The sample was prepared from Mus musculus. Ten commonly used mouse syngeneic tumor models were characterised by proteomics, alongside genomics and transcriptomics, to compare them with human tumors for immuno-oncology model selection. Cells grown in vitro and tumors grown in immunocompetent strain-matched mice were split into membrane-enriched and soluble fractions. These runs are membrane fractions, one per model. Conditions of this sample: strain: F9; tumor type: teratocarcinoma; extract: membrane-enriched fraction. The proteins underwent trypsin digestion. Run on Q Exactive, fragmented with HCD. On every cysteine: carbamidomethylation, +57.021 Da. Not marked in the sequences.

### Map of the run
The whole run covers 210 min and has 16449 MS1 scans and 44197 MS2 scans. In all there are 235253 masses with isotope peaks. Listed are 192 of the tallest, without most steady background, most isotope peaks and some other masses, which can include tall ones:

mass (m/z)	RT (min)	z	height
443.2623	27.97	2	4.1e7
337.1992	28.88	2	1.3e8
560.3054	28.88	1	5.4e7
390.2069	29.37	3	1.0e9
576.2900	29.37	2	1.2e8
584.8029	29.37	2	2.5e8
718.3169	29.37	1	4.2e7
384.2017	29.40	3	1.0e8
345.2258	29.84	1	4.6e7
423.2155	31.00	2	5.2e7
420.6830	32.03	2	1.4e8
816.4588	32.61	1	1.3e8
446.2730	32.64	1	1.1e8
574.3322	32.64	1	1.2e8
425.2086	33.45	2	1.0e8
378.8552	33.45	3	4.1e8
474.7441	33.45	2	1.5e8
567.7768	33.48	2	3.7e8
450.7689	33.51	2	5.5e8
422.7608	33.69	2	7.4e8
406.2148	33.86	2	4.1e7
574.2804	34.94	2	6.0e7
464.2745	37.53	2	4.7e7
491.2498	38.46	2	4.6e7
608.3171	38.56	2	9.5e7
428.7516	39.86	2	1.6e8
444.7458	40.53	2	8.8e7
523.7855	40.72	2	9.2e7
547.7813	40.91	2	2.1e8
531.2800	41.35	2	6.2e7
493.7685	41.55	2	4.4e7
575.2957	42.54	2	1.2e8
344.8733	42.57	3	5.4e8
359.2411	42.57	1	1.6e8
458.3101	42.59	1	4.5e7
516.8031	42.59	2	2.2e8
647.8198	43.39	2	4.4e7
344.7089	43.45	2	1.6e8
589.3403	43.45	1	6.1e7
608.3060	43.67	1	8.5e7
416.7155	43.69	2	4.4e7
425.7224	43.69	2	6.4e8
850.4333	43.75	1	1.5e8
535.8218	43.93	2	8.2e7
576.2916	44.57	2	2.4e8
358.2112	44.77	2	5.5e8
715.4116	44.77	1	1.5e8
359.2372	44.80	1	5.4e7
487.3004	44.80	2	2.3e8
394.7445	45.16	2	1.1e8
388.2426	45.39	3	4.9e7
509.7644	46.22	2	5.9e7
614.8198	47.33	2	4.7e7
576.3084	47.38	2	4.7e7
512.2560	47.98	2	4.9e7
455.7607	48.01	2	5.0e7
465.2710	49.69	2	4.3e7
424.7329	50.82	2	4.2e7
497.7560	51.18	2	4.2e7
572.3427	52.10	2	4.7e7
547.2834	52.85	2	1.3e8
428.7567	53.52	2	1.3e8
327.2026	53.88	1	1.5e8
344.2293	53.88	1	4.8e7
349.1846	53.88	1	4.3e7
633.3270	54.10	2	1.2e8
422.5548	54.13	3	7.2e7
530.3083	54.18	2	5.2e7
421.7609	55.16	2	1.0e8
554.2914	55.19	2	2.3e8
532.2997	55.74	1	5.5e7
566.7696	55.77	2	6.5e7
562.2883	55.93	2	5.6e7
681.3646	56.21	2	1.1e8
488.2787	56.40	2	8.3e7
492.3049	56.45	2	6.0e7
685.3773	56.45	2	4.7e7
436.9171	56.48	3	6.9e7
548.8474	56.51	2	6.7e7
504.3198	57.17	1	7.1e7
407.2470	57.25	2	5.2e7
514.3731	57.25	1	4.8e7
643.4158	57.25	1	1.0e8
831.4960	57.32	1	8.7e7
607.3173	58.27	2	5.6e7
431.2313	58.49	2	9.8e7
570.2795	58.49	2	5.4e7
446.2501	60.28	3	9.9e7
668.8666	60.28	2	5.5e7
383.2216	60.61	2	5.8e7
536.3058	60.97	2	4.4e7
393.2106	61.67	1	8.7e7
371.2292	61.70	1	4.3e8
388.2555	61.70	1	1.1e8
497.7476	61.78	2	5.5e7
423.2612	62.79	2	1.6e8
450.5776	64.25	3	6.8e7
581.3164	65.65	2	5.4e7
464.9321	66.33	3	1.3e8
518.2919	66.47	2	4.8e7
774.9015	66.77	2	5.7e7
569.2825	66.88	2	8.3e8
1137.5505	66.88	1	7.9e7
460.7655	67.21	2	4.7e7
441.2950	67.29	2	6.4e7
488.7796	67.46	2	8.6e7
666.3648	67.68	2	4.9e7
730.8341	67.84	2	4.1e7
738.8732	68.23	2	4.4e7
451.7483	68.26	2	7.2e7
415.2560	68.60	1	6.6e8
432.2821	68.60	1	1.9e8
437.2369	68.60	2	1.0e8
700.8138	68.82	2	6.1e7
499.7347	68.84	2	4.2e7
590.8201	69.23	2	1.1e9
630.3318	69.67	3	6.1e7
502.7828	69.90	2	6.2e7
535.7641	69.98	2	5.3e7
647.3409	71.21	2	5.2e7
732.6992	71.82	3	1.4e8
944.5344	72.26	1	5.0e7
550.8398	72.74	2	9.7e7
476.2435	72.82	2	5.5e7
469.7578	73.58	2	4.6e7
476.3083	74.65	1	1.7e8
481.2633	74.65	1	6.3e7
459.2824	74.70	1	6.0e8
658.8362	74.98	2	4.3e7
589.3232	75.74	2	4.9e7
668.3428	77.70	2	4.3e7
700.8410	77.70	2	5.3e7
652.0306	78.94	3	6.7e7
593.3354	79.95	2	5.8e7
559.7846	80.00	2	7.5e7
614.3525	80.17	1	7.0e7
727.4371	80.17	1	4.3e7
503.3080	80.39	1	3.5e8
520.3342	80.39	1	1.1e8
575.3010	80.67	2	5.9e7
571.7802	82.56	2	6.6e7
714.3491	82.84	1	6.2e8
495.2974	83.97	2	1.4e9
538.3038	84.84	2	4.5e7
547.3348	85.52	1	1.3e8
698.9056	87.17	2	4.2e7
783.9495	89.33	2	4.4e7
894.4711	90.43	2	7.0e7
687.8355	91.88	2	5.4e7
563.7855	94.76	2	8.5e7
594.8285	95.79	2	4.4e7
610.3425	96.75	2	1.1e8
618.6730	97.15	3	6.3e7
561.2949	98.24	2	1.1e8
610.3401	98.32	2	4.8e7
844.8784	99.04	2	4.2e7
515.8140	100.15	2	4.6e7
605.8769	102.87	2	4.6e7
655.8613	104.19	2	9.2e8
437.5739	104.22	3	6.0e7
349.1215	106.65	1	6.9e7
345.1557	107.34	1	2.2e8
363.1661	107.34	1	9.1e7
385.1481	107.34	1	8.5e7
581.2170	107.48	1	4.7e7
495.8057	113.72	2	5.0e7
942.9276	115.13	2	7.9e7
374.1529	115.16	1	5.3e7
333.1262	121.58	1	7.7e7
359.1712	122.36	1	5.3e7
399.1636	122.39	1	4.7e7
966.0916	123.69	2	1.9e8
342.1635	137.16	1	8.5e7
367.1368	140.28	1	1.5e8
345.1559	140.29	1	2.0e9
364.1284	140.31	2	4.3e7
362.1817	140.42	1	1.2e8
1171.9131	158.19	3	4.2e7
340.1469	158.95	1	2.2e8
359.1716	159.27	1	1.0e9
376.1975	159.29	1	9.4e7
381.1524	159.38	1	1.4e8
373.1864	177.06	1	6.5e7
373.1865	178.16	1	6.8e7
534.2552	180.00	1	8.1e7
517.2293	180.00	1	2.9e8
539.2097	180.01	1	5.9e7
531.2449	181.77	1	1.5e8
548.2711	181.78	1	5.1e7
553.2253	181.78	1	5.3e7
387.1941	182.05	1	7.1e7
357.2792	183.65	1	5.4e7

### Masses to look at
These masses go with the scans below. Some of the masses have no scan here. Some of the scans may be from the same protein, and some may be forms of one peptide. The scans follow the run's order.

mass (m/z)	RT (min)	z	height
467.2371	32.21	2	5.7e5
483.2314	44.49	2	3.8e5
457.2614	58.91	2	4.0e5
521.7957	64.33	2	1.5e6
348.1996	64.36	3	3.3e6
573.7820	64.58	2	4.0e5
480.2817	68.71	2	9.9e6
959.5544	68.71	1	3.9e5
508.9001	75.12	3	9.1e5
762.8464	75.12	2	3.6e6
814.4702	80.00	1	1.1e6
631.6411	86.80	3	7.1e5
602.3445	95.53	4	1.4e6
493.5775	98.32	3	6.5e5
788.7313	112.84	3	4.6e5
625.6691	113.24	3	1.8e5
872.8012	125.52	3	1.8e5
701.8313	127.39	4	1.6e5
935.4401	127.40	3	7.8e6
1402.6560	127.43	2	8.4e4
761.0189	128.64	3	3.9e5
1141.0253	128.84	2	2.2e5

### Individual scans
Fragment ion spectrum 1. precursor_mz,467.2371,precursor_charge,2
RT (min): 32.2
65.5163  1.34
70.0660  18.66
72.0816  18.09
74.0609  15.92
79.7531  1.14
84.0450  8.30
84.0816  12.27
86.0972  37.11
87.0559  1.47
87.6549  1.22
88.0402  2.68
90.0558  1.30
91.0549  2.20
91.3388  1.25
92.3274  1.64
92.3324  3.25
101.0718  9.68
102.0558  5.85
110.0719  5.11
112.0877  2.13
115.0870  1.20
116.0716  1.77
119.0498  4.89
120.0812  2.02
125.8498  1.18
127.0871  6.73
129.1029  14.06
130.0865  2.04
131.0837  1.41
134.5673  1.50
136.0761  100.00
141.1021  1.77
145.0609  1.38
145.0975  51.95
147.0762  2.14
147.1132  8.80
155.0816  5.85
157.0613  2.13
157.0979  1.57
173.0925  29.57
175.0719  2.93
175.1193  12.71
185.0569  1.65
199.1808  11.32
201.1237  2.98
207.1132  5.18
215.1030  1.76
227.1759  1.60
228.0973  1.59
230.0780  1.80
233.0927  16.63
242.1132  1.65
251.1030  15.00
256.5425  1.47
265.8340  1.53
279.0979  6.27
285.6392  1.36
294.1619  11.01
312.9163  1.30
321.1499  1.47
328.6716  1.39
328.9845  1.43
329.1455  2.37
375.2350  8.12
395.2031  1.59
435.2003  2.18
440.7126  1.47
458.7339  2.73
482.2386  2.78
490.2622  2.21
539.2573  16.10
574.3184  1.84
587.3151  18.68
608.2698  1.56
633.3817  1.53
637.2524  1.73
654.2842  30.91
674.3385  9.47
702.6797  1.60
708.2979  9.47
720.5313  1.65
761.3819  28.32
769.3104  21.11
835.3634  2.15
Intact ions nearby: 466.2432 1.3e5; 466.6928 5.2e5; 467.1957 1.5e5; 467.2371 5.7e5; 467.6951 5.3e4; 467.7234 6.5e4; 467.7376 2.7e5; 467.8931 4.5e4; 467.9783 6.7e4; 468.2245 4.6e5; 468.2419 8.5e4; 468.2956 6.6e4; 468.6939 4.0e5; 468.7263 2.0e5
Best hit: TASSPDSLR - very strong
Assigned peaks: y1 (175.1193); y3 (375.2350); y4 (490.2622); y5 (587.3151); y5^2+ (294.1619); y7 (761.3819); b2 (173.0925); y6-H2O^2+ (328.6716); b2-H2O (155.0816); b3-H2O (242.1132); b4-H2O (329.1455); a1 (74.0609); a2 (145.0975); Imm-P (70.0660); Imm-L/I (86.0972); Imm-D (88.0402); Imm-R-NH3 (112.0877)

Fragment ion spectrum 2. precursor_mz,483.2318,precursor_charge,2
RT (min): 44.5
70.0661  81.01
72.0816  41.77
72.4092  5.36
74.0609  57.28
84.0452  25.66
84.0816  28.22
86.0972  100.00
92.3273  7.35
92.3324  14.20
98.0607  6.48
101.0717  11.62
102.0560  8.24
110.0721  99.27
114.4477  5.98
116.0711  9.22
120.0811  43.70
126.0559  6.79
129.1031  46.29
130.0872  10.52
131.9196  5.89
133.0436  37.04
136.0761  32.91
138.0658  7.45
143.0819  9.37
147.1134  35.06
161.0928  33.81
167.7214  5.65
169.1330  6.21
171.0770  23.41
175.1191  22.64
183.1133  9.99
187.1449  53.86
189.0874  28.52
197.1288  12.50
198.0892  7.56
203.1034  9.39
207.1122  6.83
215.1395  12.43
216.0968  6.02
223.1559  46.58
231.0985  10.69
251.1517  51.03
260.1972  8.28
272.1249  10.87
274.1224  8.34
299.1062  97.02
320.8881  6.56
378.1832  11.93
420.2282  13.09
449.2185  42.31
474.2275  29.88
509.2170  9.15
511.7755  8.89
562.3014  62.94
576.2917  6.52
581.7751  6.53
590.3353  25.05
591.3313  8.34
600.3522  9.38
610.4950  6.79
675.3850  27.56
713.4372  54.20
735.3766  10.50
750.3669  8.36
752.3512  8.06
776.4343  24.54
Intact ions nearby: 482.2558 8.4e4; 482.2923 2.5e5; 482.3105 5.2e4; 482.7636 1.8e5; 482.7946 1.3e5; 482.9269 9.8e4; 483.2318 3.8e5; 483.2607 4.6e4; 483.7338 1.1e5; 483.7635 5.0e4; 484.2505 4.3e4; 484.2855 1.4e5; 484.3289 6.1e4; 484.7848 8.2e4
Best hit: QSCGLCLK - very strong
Assigned peaks: y1 (147.1134); y2 (260.1972); y3 (420.2282); y5 (590.3353); y6 (750.3669); b2 (216.0968); y1-H2O (129.1031); y1-NH3 (130.0872); b2-H2O (198.0892); a1 (101.0717); prec-H2O^2+ (474.2275); Imm-Q-NH3 (84.0452); Imm-K-NH3 (84.0816); Imm-L/I (86.0972); Imm-C(cam) (133.0436)

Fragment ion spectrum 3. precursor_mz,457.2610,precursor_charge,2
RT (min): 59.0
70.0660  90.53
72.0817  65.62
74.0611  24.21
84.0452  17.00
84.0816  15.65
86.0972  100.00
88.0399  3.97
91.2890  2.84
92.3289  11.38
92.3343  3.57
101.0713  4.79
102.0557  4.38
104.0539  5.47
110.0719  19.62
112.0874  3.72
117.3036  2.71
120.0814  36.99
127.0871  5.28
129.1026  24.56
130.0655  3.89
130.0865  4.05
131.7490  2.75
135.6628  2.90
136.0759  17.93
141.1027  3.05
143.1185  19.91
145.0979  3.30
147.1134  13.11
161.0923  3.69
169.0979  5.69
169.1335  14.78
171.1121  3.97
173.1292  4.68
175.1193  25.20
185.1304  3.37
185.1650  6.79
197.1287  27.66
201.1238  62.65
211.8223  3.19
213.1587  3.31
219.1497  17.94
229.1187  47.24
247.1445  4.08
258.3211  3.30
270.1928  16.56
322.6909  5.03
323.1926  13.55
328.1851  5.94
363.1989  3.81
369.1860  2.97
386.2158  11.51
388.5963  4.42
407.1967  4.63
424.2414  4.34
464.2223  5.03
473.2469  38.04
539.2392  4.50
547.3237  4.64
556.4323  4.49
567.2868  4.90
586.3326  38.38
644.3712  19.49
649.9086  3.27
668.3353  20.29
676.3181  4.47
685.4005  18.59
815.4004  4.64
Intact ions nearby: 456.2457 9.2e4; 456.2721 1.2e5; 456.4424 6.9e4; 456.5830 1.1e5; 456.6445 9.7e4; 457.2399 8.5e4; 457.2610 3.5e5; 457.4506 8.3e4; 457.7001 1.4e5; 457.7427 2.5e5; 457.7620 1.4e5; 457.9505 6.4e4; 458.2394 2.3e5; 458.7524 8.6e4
Best hit: DLVLSPNR - very strong
Assigned peaks: y1 (175.1193); y3 (386.2158); y4 (473.2469); y5 (586.3326); y6 (685.4005); b2 (229.1187); b3 (328.1851); y3-NH3 (369.1860); a1 (88.0399); a2 (201.1238); int. LV-CO (185.1650); int. LV (213.1587); Imm-P (70.0660); Imm-V (72.0817); Imm-L/I (86.0972); Imm-R-NH3 (112.0874)

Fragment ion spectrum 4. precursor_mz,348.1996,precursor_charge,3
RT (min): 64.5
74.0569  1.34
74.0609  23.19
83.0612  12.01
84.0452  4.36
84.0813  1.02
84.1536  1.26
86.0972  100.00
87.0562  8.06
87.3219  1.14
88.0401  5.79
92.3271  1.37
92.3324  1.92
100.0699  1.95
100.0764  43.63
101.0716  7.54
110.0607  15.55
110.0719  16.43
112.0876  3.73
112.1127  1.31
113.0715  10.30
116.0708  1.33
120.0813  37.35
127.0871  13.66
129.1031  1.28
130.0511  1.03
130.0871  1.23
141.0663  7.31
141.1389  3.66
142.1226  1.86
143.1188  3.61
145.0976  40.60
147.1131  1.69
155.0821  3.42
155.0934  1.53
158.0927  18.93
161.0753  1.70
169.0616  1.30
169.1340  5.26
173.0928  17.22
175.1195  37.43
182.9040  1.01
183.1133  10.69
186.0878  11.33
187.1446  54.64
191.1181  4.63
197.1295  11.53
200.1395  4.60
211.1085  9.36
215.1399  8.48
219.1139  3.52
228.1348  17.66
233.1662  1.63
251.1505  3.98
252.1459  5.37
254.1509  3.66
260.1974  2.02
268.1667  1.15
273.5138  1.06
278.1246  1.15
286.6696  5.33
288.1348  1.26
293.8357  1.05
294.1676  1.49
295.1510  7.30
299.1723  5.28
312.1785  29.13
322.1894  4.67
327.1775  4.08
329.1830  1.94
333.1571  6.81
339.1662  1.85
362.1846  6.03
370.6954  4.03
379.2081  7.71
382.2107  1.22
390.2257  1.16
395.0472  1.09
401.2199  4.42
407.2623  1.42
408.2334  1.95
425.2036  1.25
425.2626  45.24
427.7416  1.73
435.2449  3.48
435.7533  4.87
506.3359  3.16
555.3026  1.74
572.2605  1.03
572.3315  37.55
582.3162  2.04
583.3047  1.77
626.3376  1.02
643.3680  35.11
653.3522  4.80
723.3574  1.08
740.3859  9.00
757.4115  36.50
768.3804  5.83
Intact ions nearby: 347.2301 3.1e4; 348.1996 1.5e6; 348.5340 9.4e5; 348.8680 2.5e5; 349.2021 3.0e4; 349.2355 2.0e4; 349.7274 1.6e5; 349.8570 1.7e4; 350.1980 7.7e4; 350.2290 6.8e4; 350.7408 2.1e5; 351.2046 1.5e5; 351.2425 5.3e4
Best hit: ATLNAFLHR - very strong
Assigned peaks: y1 (175.1195); y2 (312.1785); y3 (425.2626); y4 (572.3315); y4^2+ (286.6696); y5 (643.3680); y5^2+ (322.1894); y6 (757.4115); y6^2+ (379.2081); y7^2+ (435.7533); b2 (173.0928); y1-NH3 (158.0927); y2-H2O (294.1676); y2-NH3 (295.1510); y3-NH3 (408.2334); y4-NH3 (555.3026); y5-NH3 (626.3376); y6-NH3 (740.3859); y6-NH3^2+ (370.6954); b2-H2O (155.0821); b3-H2O (268.1667); b4-H2O (382.2107); a2 (145.0976); int. NA (186.0878); int. TL-CO (187.1446); int. AF-CO (191.1181); int. TL-H2O (197.1295); int. LN-CO (200.1395); int. TL (215.1399); int. AF (219.1139); int. LN (228.1348); int. LH (251.1505); int. LNA (299.1723); int. TLN (329.1830); int. NAF (333.1571); Imm-T (74.0609); Imm-L/I (86.0972); Imm-N (87.0562); Imm-H (110.0719); Imm-R-NH3 (112.0876); Imm-F (120.0813)

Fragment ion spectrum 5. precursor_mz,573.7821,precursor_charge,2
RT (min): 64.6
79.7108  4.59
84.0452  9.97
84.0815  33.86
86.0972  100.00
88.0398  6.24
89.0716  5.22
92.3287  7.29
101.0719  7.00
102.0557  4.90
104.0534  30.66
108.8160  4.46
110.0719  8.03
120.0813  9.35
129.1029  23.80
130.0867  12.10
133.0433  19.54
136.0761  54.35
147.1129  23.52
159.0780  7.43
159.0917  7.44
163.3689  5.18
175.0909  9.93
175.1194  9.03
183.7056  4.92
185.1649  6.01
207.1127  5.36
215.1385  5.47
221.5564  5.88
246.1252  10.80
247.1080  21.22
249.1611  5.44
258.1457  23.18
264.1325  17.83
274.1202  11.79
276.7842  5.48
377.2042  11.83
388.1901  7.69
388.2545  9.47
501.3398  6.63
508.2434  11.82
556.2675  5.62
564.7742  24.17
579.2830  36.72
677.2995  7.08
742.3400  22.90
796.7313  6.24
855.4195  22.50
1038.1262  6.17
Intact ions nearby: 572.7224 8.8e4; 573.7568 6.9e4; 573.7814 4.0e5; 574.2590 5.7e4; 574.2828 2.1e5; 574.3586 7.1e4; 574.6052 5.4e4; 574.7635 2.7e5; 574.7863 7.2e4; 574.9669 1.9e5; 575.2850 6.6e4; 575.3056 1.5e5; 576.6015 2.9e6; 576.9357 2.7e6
Best hit: QYLYAMTEK - very strong
Assigned peaks: y1 (147.1129); y3 (377.2042); y4 (508.2434); y5 (579.2830); y6 (742.3400); y7 (855.4195); y1-H2O (129.1029); y1-NH3 (130.0867); y2-H2O (258.1457); b2-H2O (274.1202); b3-NH3 (388.1901); a1 (101.0719); a2 (264.1325); prec-H2O^2+ (564.7742); Imm-E-H2O (84.0452); Imm-K-NH3 (84.0815); Imm-L/I (86.0972); Imm-E (102.0557); Imm-M (104.0534); Imm-Y (136.0761)

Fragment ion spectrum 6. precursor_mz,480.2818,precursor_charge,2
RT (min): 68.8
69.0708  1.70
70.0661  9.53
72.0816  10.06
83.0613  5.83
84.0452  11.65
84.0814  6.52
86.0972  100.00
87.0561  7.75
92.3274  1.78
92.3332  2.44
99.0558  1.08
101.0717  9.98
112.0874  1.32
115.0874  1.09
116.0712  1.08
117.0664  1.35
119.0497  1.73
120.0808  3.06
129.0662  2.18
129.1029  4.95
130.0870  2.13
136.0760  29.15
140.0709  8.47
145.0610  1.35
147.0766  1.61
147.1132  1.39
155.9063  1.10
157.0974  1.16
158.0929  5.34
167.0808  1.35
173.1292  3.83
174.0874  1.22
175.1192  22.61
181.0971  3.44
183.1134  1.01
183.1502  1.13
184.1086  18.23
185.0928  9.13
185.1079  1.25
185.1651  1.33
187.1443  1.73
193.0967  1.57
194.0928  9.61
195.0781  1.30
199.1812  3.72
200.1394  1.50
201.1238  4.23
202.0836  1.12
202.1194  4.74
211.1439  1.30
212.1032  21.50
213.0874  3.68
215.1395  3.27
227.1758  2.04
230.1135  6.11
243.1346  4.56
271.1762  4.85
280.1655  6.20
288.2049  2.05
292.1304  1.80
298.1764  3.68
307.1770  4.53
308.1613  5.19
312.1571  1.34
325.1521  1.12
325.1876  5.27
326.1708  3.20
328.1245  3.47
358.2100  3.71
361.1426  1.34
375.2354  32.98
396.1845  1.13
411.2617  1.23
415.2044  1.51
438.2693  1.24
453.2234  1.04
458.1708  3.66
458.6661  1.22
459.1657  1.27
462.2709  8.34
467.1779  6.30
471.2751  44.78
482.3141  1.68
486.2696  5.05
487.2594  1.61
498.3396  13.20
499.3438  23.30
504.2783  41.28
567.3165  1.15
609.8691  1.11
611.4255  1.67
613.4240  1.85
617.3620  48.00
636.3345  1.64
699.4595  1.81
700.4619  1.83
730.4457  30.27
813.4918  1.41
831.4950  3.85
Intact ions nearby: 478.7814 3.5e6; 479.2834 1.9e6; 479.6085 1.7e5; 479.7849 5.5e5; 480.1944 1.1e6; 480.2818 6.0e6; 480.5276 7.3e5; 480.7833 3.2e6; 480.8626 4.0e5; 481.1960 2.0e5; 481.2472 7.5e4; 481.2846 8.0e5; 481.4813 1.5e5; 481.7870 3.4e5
Best hit: QTILESIR - very strong
Assigned peaks: y1 (175.1192); y2 (288.2049); y3 (375.2354); y4 (504.2783); y5 (617.3620); y6 (730.4457); y7 (831.4950); b2 (230.1135); y1-NH3 (158.0929); y2-NH3 (271.1762); y3-NH3 (358.2100); y4-H2O (486.2696); y7-H2O (813.4918); b2-H2O (212.1032); b2-NH3 (213.0874); b3-H2O (325.1876); b3-NH3 (326.1708); b4-H2O (438.2693); b5-H2O (567.3165); a1 (101.0717); a2 (202.1194); prec-H2O^2+ (471.2751); int. SI-CO (173.1292); int. SI-H2O (183.1134); int. TI-CO (187.1443); int. IL-CO (199.1812); int. SI (201.1238); int. TI (215.1395); int. IL (227.1758); int. LE (243.1346); Imm-E-H2O (84.0452); Imm-L/I (86.0972); Imm-R-NH3 (112.0874)

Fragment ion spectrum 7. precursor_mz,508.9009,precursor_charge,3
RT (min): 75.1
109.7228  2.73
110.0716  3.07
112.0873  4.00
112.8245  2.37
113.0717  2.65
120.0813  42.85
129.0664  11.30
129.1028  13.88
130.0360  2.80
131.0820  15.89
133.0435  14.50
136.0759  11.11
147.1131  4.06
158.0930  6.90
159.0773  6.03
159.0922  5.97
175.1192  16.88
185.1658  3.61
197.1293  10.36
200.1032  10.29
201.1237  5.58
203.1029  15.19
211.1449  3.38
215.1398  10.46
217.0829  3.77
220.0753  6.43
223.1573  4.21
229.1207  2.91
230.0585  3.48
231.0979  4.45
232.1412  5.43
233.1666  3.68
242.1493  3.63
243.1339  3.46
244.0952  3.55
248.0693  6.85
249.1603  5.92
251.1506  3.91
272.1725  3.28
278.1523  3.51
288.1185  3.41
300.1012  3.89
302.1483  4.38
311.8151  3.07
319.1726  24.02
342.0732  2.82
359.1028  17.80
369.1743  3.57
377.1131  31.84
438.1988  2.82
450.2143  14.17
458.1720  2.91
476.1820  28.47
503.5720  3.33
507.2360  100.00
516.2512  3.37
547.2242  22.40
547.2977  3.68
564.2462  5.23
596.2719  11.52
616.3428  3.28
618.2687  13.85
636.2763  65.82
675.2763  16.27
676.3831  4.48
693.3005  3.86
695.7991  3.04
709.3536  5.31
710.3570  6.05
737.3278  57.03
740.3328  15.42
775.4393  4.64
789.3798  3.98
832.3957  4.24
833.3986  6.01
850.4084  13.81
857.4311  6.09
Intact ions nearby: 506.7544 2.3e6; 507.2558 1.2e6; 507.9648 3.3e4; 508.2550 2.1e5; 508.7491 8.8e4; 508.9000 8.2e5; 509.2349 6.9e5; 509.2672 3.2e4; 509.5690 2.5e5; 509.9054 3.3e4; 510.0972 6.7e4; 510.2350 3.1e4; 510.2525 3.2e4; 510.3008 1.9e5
Best hit: CSEVAQLTEGMSGR - very strong
Assigned peaks: y1 (175.1192); y2 (232.1412); y3 (319.1726); y4 (450.2143); y5 (507.2360); y6 (636.2763); y7 (737.3278); y8 (850.4084); b2 (248.0693); b3 (377.1131); b4 (476.1820); b5 (547.2242); b6 (675.2763); y1-NH3 (158.0930); y3-NH3 (302.1483); y6-H2O (618.2687); y8-H2O (832.3957); y10-H2O^2+ (516.2512); b2-H2O (230.0585); b3-H2O (359.1028); b4-H2O (458.1720); a1 (133.0435); a2 (220.0753); int. LT-H2O (197.1293); int. AQ (200.1032); int. EV-CO (201.1237); int. TE-CO (203.1029); int. LT (215.1398); int. SE (217.0829); int. EV (229.1207); int. TE (231.0979); int. QL (242.1493); int. TEG (288.1185); Imm-R-NH3 (112.0873)

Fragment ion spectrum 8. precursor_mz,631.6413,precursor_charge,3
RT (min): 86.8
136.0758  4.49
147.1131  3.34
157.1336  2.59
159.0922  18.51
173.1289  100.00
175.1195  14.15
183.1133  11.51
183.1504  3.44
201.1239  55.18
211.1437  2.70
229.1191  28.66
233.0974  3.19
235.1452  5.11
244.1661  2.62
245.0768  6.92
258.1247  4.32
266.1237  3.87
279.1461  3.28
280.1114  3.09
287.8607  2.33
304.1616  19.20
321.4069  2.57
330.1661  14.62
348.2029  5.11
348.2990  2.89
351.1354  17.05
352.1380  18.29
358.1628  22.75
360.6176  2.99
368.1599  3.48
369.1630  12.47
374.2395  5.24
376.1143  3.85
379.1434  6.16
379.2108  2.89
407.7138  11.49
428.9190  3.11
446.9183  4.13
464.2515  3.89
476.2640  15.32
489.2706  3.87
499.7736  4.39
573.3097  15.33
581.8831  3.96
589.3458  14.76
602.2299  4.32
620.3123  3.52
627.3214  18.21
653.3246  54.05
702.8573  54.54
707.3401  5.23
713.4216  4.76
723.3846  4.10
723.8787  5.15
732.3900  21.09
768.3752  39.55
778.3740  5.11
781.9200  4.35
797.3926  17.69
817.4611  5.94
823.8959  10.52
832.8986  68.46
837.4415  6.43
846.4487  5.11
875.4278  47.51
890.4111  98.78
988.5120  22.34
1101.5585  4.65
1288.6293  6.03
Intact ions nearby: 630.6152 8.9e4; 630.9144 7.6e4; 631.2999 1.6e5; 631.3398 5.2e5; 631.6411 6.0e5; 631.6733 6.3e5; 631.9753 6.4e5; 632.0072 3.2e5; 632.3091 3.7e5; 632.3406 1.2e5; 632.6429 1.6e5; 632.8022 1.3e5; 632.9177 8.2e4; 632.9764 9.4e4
Best hit: IDEMVCFALPQREER - very strong
Assigned peaks: y1 (175.1195); y2 (304.1616); y6^2+ (407.7138); y7^2+ (464.2515); y8^2+ (499.7736); y9^2+ (573.3097); y10^2+ (653.3246); y11^2+ (702.8573); y12^2+ (768.3752); y13^2+ (832.8986); y14^2+ (890.4111); b2 (229.1191); b3 (358.1628); y6-NH3 (797.3926); y10-NH3 (1288.6293); y13-H2O^2+ (823.8959); a2 (201.1239); a3 (330.1661); int. LP-CO (183.1504); int. LP (211.1437); int. DE (245.0768); int. CFA (379.1434)
Looks chimeric with: TVEVPIHQLPASMDNLK, charge 3, m/z 631.34; its peaks: y1 (147.1131); y3 (374.2395); y4 (489.2706); y5 (620.3123); y6 (707.3401); y7 (778.3740); y8 (875.4278); y9 (988.5120)

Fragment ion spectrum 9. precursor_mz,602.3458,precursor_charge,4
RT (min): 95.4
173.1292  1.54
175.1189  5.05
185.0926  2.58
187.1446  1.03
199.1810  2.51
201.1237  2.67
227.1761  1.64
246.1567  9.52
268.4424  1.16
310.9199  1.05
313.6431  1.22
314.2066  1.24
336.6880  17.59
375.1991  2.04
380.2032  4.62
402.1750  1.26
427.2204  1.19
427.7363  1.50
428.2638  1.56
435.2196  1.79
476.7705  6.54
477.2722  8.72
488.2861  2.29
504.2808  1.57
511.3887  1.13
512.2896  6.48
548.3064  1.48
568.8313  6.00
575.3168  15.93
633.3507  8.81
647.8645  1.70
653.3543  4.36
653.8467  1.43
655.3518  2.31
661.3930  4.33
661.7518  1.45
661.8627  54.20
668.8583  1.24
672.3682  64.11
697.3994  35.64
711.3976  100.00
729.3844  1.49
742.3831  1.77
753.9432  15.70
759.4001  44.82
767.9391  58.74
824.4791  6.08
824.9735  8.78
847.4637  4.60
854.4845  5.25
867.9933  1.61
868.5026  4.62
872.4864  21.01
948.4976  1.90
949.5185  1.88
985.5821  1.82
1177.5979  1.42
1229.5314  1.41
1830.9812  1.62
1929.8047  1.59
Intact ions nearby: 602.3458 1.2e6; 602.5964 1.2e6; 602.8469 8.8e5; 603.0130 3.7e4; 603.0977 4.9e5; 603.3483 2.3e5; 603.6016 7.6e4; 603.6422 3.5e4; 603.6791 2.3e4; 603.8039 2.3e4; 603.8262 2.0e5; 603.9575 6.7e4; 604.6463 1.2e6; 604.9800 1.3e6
Best hit: RLVSRPQDALEGVILSPSLEAR - very strong
Assigned peaks: y1 (175.1189); y2 (246.1567); y3 (375.1991); y4 (488.2861); y5 (575.3168); y6 (672.3682); y6^2+ (336.6880); y7 (759.4001); y7^2+ (380.2032); y8 (872.4864); b8^2+ (476.7705); b9^2+ (512.2896); b10^2+ (568.8313); b11^2+ (633.3507); b12^2+ (661.8627); b13^2+ (711.3976); b14^2+ (767.9391); b15^2+ (824.4791); b16^2+ (867.9933); y8-H2O^2+ (427.7363); b12-NH3^2+ (653.3543); int. LS-CO (173.1292); int. SP (185.0926); int. IL-CO (199.1810); int. LS (201.1237); int. IL (227.1761); int. ILS (314.2066); int. PSLE (427.2204); b15^2+ isotope (824.9735)

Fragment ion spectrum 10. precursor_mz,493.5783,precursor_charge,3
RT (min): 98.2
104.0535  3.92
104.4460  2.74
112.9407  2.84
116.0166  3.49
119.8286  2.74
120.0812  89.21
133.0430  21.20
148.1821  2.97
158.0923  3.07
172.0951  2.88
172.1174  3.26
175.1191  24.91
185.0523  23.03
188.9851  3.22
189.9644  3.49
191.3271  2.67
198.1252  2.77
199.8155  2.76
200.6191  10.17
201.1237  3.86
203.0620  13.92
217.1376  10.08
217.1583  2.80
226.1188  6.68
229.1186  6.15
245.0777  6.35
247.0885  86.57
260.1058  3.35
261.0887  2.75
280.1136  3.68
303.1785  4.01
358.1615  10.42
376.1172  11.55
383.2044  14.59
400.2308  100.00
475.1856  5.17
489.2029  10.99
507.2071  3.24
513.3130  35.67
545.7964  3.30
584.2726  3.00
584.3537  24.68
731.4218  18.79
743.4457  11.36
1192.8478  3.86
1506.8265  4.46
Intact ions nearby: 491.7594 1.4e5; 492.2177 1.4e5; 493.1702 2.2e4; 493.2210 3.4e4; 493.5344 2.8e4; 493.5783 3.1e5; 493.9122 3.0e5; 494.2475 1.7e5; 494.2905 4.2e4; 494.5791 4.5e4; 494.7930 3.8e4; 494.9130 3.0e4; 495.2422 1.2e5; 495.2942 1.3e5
Compared with scan 8, the neutral mass is about 414.19 Da lighter. Recurring here: that scan's b2, b3 and y1. Moved by the same mass, divided by the ion's charge: scan 8's y6^2+ to 200.6191 (y3^2+ here).
Best hit: IDEMVCFALPQR - very strong
Assigned peaks: y1 (175.1191); y2 (303.1785); y3 (400.2308); y3^2+ (200.6191); y4 (513.3130); y5 (584.3537); y6 (731.4218); b2 (229.1186); b3 (358.1615); b4 (489.2029); y1-NH3 (158.0923); y3-NH3 (383.2044); a2 (201.1237); int. PQ-CO (198.1252); int. PQ (226.1188); int. DE (245.0777); int. VC (260.1058); int. EM (261.0887); int. DEM (376.1172); int. DEMV (475.1856); Imm-M (104.0535); Imm-F (120.0812); Imm-C(cam) (133.0430)

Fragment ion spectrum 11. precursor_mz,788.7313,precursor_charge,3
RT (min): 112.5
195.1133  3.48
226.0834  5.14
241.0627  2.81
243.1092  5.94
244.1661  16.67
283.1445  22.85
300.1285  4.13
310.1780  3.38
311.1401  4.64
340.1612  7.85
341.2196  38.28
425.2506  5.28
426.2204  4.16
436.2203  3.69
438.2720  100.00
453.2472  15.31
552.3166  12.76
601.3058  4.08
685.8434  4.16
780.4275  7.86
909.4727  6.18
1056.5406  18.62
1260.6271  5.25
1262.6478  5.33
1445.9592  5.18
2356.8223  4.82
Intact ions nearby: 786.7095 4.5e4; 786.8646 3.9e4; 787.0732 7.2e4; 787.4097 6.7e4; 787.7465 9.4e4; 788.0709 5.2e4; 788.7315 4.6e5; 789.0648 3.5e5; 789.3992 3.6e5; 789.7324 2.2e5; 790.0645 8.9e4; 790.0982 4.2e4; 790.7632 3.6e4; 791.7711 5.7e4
Best hit: YFPAGNIVNQGFFEENVPPPK - strong
Assigned peaks: y2 (244.1661); y3 (341.2196); y4 (438.2720); y7 (780.4275); y8 (909.4727); y9 (1056.5406); y11 (1260.6271); b2 (311.1401); y12-H2O^2+ (685.8434); a2 (283.1445); int. PP (195.1133); int. NQ (243.1092); int. NQG (300.1285); int. PAGN (340.1612); int. PAGNI (453.2472); int. PAGNIV (552.3166)

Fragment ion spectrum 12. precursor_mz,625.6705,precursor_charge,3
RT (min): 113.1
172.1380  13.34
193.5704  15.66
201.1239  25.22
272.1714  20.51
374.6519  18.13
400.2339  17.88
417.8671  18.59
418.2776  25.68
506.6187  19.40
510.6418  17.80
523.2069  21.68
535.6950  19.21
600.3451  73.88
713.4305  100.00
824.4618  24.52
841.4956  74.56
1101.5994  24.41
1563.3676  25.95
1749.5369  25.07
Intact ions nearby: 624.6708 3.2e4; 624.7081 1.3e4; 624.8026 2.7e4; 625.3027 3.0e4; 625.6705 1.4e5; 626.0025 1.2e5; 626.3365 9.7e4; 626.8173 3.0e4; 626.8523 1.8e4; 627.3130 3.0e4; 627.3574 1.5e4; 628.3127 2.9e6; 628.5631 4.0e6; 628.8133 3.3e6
Best hit: FASDLLQCVQLTVQPR - strong
Assigned peaks: y2 (272.1714); y3 (400.2339); y5 (600.3451); y6 (713.4305); y7 (841.4956); y7-NH3 (824.4618); int. TV (201.1239)

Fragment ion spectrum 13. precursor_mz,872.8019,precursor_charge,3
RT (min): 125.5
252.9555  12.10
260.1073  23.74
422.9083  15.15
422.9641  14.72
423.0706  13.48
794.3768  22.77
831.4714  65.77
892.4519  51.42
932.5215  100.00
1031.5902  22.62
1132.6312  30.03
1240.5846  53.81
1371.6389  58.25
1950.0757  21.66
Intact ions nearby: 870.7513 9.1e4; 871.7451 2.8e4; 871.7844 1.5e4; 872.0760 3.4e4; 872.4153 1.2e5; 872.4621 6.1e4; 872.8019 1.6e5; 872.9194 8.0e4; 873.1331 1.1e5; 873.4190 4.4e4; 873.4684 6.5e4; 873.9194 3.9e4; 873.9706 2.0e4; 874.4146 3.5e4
Best hit: IDPEWSINSGGTLLTVTGTNLATVR with an M+1 precursor - weak
Assigned peaks: y8 (831.4714); y9 (932.5215); y10 (1031.5902); y11 (1132.6312)

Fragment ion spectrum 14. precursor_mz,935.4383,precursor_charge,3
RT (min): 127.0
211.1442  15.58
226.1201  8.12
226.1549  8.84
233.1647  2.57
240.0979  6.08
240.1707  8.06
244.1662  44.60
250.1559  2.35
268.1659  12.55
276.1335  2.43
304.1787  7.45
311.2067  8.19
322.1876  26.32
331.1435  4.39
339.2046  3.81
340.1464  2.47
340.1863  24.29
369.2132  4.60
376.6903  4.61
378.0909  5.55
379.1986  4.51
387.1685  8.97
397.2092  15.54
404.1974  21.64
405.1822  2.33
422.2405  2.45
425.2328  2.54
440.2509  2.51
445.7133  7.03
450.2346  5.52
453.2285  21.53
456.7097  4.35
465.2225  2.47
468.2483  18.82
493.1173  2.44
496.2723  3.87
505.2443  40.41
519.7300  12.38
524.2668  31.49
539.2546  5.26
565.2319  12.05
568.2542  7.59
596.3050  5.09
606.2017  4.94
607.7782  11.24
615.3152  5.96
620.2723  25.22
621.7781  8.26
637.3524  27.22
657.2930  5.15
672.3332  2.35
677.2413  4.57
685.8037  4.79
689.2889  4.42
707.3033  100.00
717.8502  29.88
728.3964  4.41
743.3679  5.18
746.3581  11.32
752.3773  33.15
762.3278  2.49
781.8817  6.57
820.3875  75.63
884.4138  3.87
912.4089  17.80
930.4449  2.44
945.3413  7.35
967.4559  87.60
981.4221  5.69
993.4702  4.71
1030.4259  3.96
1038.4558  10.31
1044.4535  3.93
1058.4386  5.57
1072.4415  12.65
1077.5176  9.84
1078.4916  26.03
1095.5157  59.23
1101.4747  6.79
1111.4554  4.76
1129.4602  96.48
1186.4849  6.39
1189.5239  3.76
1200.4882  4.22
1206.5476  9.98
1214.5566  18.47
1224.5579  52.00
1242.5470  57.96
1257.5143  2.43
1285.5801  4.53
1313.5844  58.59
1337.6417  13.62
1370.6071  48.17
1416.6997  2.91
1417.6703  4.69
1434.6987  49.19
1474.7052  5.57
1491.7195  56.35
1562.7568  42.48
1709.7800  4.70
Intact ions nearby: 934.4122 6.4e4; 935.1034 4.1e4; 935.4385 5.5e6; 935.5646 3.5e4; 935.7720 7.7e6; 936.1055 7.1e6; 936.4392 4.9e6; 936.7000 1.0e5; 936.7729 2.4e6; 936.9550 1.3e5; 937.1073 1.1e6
Best hit: AIHMALDCCGIAGPLEQFISDTCPK - very strong
Assigned peaks: y2 (244.1662); y3 (404.1974); y4 (505.2443); y5 (620.2723); y6 (707.3033); y7 (820.3875); y8 (967.4559); y9 (1095.5157); y10 (1224.5579); y11 (1337.6417); y12 (1434.6987); y12^2+ (717.8502); y13 (1491.7195); y13^2+ (746.3581); y14 (1562.7568); y14^2+ (781.8817); b3 (322.1876); b4 (453.2285); b5 (524.2668); b6 (637.3524); b7 (752.3773); b7^2+ (376.6903); b8 (912.4089); b8^2+ (456.7097); b9 (1072.4415); b10 (1129.4602); b10^2+ (565.2319); b11 (1242.5470); b11^2+ (621.7781); b12 (1313.5844); b12^2+ (657.2930); b13 (1370.6071); b13^2+ (685.8037); b16 (1709.7800); y2-H2O (226.1549); y3-NH3 (387.1685); y6-H2O (689.2889); y9-NH3 (1078.4916); y9-H2O^2+ (539.2546); y10-H2O (1206.5476); y12-NH3 (1417.6703); b3-H2O (304.1787); b10-H2O (1111.4554); a4 (425.2328); a5 (496.2723); a8 (884.4138); a11 (1214.5566); a12 (1285.5801); int. PL (211.1442); int. AGP (226.1201); int. GPL (268.1659); int. QF (276.1335); int. CGI (331.1435); int. IAGP (339.2046); int. HMA (340.1464); int. PLE (340.1863); int. CCG (378.0909); int. GPLE (397.2092); int. PLEQ (468.2483); int. DCCG (493.1173); int. PLEQF (615.3152); int. PLEQFI (728.3964)

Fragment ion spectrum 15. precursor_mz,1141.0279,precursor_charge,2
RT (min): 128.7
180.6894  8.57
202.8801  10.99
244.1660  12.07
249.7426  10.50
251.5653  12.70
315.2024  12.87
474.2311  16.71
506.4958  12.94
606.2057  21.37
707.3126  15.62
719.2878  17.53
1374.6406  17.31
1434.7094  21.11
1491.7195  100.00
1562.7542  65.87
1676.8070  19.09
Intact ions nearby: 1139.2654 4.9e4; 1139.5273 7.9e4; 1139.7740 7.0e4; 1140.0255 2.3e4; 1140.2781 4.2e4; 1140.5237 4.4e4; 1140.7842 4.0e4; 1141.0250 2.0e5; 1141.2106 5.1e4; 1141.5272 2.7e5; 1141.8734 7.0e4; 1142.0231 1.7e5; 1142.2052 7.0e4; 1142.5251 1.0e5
Compared with scan 14, the neutral mass is about 523.25 Da lighter. Shared peaks include scan 14's y2, y6, y12, y13 and y14. Shifted by that mass: that scan's b10 to 606.2057 (b5 here), b11 to 719.2878 (b6 here).
Best hit: LDCCGIAGPLEQFISDTCPK - strong
Assigned peaks: y2 (244.1660); y6 (707.3126); y12 (1434.7094); y13 (1491.7195); y14 (1562.7542); b5 (606.2057); b6 (719.2878)

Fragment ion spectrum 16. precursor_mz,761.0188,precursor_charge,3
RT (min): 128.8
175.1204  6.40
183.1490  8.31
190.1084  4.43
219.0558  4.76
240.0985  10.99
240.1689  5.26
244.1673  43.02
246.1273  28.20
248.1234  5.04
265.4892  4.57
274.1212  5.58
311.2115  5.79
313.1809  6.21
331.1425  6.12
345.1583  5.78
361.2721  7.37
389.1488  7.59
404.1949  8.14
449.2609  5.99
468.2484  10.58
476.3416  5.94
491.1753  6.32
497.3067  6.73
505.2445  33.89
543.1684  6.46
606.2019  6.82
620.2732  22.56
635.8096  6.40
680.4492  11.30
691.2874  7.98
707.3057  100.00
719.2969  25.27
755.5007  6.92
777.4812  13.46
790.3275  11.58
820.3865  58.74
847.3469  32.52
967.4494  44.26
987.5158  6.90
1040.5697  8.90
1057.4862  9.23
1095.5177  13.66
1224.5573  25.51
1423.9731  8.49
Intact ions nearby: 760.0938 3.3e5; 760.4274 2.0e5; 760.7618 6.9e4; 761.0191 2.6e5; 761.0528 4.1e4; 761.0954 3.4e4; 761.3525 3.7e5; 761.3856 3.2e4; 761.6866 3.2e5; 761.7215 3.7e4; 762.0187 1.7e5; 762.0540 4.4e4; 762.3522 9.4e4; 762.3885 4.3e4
Same neutral mass as scan 15, in a different charge state and at about the same time. The peaks in common include scan 15's b5, b6, y2 and y6.
Best hit: LDCCGIAGPLEQFISDTCPK - very strong
Assigned peaks: y2 (244.1673); y3 (404.1949); y4 (505.2445); y5 (620.2732); y6 (707.3057); y7 (820.3865); y8 (967.4494); y9 (1095.5177); y10 (1224.5573); b3 (389.1488); b5 (606.2019); b6 (719.2969); b7 (790.3275); b8 (847.3469); b10 (1057.4862); int. CGI (331.1425); int. PLEQ (468.2484); int. CCGI (491.1753)

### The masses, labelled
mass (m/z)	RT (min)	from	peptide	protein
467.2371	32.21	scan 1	TASSPDSLR	Plxna1
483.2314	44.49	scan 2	QSCGLCLK	Plxna1
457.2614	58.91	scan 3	DLVLSPNR	Plxna1
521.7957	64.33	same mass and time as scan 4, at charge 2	ATLNAFLHR	Atad3a
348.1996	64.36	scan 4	ATLNAFLHR	Atad3a
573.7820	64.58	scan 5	QYLYAMTEK	Plxna1
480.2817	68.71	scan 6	QTILESIR	Atad3a
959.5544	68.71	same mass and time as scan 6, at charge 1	QTILESIR	Atad3a
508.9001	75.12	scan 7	CSEVAQLTEGMSGR	Atad3a
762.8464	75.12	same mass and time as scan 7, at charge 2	CSEVAQLTEGMSGR	Atad3a
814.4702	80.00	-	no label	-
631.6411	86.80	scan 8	IDEMVCFALPQREER	Atad3a
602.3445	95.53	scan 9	RLVSRPQDALEGVILSPSLEAR	Atad3a
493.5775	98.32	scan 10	IDEMVCFALPQR	Atad3a
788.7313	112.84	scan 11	YFPAGNIVNQGFFEENVPPPK	Glipr2
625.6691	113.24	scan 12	FASDLLQCVQLTVQPR	Plxna1
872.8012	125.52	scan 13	IDPEWSINSGGTLLTVTGTNLATVR with an M+1 precursor (uncertain)	Plxna1, if the peptide is right
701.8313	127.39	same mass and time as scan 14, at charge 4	AIHMALDCCGIAGPLEQFISDTCPK	Cd9
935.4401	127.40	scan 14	AIHMALDCCGIAGPLEQFISDTCPK	Cd9
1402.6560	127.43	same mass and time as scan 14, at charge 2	AIHMALDCCGIAGPLEQFISDTCPK	Cd9
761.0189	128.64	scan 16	LDCCGIAGPLEQFISDTCPK	Cd9
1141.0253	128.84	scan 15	LDCCGIAGPLEQFISDTCPK	Cd9

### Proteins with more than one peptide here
- Scans 1, 2, 3, 5 and 12: 5 peptides of Plexin-A1 (Plxna1, P70206). These scans cover residues 487-503, 554-569, 812-819 and 1627-1635 of its 1894 residues. Scan 13 may belong here too.
- Scans 4, 6, 7, 8, 9 and 10: 6 peptides of ATPase family AAA domain-containing protein 3A (Atad3a, Q925I1). These scans cover residues 219-226, 305-326, 430-438, 466-480 and 514-527 of its 591 residues.
- Scans 14, 15 and 16: 2 peptides of CD9 antigen (Cd9, P40240). These scans cover residues 143-167 of its 226 residues.